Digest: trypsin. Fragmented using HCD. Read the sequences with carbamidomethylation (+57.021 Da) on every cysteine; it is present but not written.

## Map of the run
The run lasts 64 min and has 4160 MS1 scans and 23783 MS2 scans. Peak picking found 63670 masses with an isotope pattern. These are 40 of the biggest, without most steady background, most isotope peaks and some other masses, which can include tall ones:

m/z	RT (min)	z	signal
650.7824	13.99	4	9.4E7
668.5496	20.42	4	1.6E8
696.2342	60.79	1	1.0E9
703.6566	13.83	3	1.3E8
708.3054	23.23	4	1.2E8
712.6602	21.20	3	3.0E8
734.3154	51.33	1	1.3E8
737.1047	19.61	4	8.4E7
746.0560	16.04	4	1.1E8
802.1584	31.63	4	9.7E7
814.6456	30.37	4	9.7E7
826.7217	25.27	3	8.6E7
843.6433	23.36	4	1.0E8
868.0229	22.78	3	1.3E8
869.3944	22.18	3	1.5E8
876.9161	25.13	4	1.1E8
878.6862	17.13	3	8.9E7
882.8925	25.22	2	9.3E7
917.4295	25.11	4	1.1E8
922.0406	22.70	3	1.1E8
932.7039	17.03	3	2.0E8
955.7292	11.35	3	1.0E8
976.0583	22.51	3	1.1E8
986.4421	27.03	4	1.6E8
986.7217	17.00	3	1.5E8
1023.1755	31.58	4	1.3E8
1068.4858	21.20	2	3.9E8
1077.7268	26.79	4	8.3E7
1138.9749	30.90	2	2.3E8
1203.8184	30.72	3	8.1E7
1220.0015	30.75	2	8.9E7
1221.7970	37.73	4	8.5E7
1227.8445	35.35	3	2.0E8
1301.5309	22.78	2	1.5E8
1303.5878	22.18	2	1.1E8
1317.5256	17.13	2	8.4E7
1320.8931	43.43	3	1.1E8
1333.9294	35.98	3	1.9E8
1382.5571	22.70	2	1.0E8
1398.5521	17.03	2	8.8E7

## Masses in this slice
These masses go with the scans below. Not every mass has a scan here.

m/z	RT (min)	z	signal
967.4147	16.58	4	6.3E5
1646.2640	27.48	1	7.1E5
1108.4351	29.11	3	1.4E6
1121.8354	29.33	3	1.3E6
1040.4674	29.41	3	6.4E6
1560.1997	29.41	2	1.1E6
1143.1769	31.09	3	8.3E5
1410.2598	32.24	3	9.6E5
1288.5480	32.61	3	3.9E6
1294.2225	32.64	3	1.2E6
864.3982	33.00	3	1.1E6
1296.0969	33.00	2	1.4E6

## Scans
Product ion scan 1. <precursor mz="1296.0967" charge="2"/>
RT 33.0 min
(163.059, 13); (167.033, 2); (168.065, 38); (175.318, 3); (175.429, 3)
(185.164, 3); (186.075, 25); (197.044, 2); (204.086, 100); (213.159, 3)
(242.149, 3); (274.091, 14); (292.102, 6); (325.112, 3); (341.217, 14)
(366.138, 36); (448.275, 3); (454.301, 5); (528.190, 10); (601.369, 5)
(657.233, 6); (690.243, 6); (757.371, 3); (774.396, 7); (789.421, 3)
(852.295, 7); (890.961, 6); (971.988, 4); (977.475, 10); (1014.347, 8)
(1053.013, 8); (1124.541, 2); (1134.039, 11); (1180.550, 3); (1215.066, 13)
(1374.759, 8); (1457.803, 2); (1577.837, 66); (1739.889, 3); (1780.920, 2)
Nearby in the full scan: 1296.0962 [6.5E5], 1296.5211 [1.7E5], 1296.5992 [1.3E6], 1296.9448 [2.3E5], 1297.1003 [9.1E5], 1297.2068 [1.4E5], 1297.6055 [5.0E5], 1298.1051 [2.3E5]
Top candidate: LVQLFPNDTSLK carrying about 1216 Da of N-glycan of unsettled composition 90%
Peak annotations: HexNAc-2H2O oxonium = 168.065; a2 = 185.164; HexNAc-H2O oxonium = 186.075; HexNAc oxonium = 204.086; b2 = 213.159; int. QL = 242.149; b3 = 341.217; HexHexNAc oxonium = 366.138; y4 = 448.275; b4 = 454.301; Hex2HexNAc oxonium = 528.190; b5 = 601.369; y7-NH3 = 757.371; y7 = 774.396; Y1++ = 789.421; Y2++ = 890.961; Y3++ = 971.988; Y4++ = 1053.013; Y5++ = 1134.039; Y0 = 1374.759; Y1 = 1577.837; Y2 = 1780.920

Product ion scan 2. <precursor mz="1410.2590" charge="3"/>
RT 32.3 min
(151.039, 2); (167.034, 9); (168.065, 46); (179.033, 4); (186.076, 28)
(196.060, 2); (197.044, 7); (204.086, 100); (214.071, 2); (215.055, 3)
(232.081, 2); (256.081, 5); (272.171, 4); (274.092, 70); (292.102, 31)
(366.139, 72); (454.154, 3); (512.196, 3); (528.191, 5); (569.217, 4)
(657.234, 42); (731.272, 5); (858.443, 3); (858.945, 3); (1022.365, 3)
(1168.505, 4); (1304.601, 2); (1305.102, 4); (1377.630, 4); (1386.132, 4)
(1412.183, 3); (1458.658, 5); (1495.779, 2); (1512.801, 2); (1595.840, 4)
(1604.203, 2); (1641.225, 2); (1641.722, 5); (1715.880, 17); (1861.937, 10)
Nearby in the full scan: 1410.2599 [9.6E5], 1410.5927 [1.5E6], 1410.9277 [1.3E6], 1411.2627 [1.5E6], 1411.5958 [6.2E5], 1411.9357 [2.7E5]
Top candidate: not identified

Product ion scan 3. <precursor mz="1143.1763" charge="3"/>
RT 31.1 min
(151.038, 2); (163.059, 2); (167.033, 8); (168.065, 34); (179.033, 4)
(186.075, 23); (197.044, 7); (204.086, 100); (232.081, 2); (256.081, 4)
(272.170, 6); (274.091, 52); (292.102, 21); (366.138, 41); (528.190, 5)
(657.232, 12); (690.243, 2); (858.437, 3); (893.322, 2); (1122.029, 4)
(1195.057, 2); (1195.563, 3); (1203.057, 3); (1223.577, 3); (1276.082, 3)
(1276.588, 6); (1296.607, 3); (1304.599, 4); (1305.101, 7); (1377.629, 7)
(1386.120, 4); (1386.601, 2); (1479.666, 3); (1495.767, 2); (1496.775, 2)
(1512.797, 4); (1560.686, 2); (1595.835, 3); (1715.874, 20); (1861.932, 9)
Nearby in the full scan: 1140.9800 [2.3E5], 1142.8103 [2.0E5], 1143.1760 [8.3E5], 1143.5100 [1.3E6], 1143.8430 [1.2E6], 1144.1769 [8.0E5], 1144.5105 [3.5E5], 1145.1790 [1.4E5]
Top candidate: unidentified

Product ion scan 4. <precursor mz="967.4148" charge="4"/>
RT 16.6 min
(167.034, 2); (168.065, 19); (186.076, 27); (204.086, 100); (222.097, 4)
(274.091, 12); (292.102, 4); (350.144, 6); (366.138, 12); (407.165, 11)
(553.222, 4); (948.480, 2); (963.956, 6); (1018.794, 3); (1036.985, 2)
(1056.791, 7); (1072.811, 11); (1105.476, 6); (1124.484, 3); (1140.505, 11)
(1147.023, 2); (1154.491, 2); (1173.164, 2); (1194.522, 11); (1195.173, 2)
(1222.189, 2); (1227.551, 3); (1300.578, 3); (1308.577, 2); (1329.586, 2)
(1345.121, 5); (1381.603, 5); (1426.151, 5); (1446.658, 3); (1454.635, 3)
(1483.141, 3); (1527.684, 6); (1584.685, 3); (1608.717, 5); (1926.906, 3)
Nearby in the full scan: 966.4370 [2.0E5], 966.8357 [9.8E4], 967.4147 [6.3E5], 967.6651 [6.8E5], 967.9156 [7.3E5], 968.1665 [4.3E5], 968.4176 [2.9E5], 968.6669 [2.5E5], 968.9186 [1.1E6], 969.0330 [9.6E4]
Top candidate: none found

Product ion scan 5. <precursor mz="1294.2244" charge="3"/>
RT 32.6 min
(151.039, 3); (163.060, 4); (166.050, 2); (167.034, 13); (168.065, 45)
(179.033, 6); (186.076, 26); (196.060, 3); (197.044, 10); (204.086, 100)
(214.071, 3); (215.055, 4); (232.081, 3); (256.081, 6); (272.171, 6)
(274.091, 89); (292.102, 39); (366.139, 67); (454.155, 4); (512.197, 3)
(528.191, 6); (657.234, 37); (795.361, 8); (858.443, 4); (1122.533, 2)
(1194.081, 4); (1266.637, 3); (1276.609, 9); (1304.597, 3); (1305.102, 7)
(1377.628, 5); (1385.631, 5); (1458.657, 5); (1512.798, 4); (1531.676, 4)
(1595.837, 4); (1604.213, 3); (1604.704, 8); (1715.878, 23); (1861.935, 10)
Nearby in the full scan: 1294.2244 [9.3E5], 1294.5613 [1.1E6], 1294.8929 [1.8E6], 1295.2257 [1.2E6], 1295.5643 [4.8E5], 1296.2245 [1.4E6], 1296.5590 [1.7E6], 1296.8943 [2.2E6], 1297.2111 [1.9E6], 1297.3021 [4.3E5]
Top candidate: no confident match

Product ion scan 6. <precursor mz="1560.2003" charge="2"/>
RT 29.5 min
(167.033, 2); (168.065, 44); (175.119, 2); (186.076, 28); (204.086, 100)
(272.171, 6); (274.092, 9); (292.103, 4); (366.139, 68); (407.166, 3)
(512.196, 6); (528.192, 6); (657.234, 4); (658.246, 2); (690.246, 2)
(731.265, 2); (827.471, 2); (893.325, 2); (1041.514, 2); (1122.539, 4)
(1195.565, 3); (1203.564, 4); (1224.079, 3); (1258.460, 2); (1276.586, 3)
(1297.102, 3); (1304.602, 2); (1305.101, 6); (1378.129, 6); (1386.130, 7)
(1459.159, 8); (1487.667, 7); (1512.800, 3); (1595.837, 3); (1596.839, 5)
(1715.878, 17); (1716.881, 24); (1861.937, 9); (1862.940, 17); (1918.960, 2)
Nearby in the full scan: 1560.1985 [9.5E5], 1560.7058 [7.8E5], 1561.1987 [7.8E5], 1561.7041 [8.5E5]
Top candidate: ITDIENGSLANIPR plus an N-glycan near 1607 Da; its composition is open 90%
Peak annotations: HexNAc-2H2O oxonium = 168.065; y1 = 175.119; HexNAc-H2O oxonium = 186.076; HexNAc oxonium = 204.086; y2 = 272.171; HexHexNAc oxonium = 366.139; HexHexNAcFuc oxonium = 512.196; Hex2HexNAc oxonium = 528.192; y8 = 827.471; Y0 = 1512.800; Y1 = 1715.878; Y1 M+1 = 1716.881; Y1+Fuc = 1861.937; Y1+Fuc M+1 = 1862.940; Y2 = 1918.960

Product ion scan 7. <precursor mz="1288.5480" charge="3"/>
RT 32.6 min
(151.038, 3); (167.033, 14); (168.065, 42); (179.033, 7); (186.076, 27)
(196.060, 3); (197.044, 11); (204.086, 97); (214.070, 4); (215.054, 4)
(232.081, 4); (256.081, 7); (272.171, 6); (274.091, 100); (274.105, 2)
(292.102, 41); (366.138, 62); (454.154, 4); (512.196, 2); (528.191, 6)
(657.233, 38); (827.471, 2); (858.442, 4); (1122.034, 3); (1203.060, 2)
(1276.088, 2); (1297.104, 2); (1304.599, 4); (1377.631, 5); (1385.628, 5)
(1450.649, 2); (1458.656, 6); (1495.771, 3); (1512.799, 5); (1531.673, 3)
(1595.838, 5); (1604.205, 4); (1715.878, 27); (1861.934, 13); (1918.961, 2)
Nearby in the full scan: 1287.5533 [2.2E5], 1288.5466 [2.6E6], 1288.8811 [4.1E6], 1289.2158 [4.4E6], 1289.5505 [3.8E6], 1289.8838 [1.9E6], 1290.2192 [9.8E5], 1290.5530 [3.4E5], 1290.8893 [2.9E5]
Top candidate: unidentified

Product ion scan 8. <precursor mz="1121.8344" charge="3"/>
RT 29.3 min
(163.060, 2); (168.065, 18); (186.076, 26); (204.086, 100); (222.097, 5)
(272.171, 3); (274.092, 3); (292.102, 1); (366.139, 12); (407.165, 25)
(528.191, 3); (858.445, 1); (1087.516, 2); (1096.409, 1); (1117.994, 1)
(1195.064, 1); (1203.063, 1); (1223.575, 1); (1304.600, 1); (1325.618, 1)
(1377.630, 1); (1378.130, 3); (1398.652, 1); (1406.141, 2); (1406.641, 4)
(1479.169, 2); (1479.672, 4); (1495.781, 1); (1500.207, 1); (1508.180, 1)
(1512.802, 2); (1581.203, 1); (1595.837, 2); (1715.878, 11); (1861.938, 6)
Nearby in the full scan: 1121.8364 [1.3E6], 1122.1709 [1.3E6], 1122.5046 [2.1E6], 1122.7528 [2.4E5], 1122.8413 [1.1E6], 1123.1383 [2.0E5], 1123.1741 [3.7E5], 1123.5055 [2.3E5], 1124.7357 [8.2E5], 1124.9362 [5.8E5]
Top candidate: unassigned

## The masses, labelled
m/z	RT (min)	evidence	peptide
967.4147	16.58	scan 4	unknown
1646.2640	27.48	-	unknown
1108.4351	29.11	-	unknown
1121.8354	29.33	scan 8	unknown
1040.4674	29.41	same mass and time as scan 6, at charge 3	ITDIENGSLANIPR, glycosylated (about 1607 Da of glycan, composition uncertain)
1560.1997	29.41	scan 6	ITDIENGSLANIPR, glycosylated (about 1607 Da of glycan, composition uncertain)
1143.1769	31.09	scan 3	unknown
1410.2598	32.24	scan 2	unknown
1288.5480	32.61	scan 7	unknown
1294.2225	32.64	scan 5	unknown
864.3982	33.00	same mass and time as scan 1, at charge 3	LVQLFPNDTSLK plus an N-glycan near 1216 Da; its composition is open
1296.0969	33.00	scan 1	LVQLFPNDTSLK, glycosylated (about 1216 Da of glycan, composition uncertain)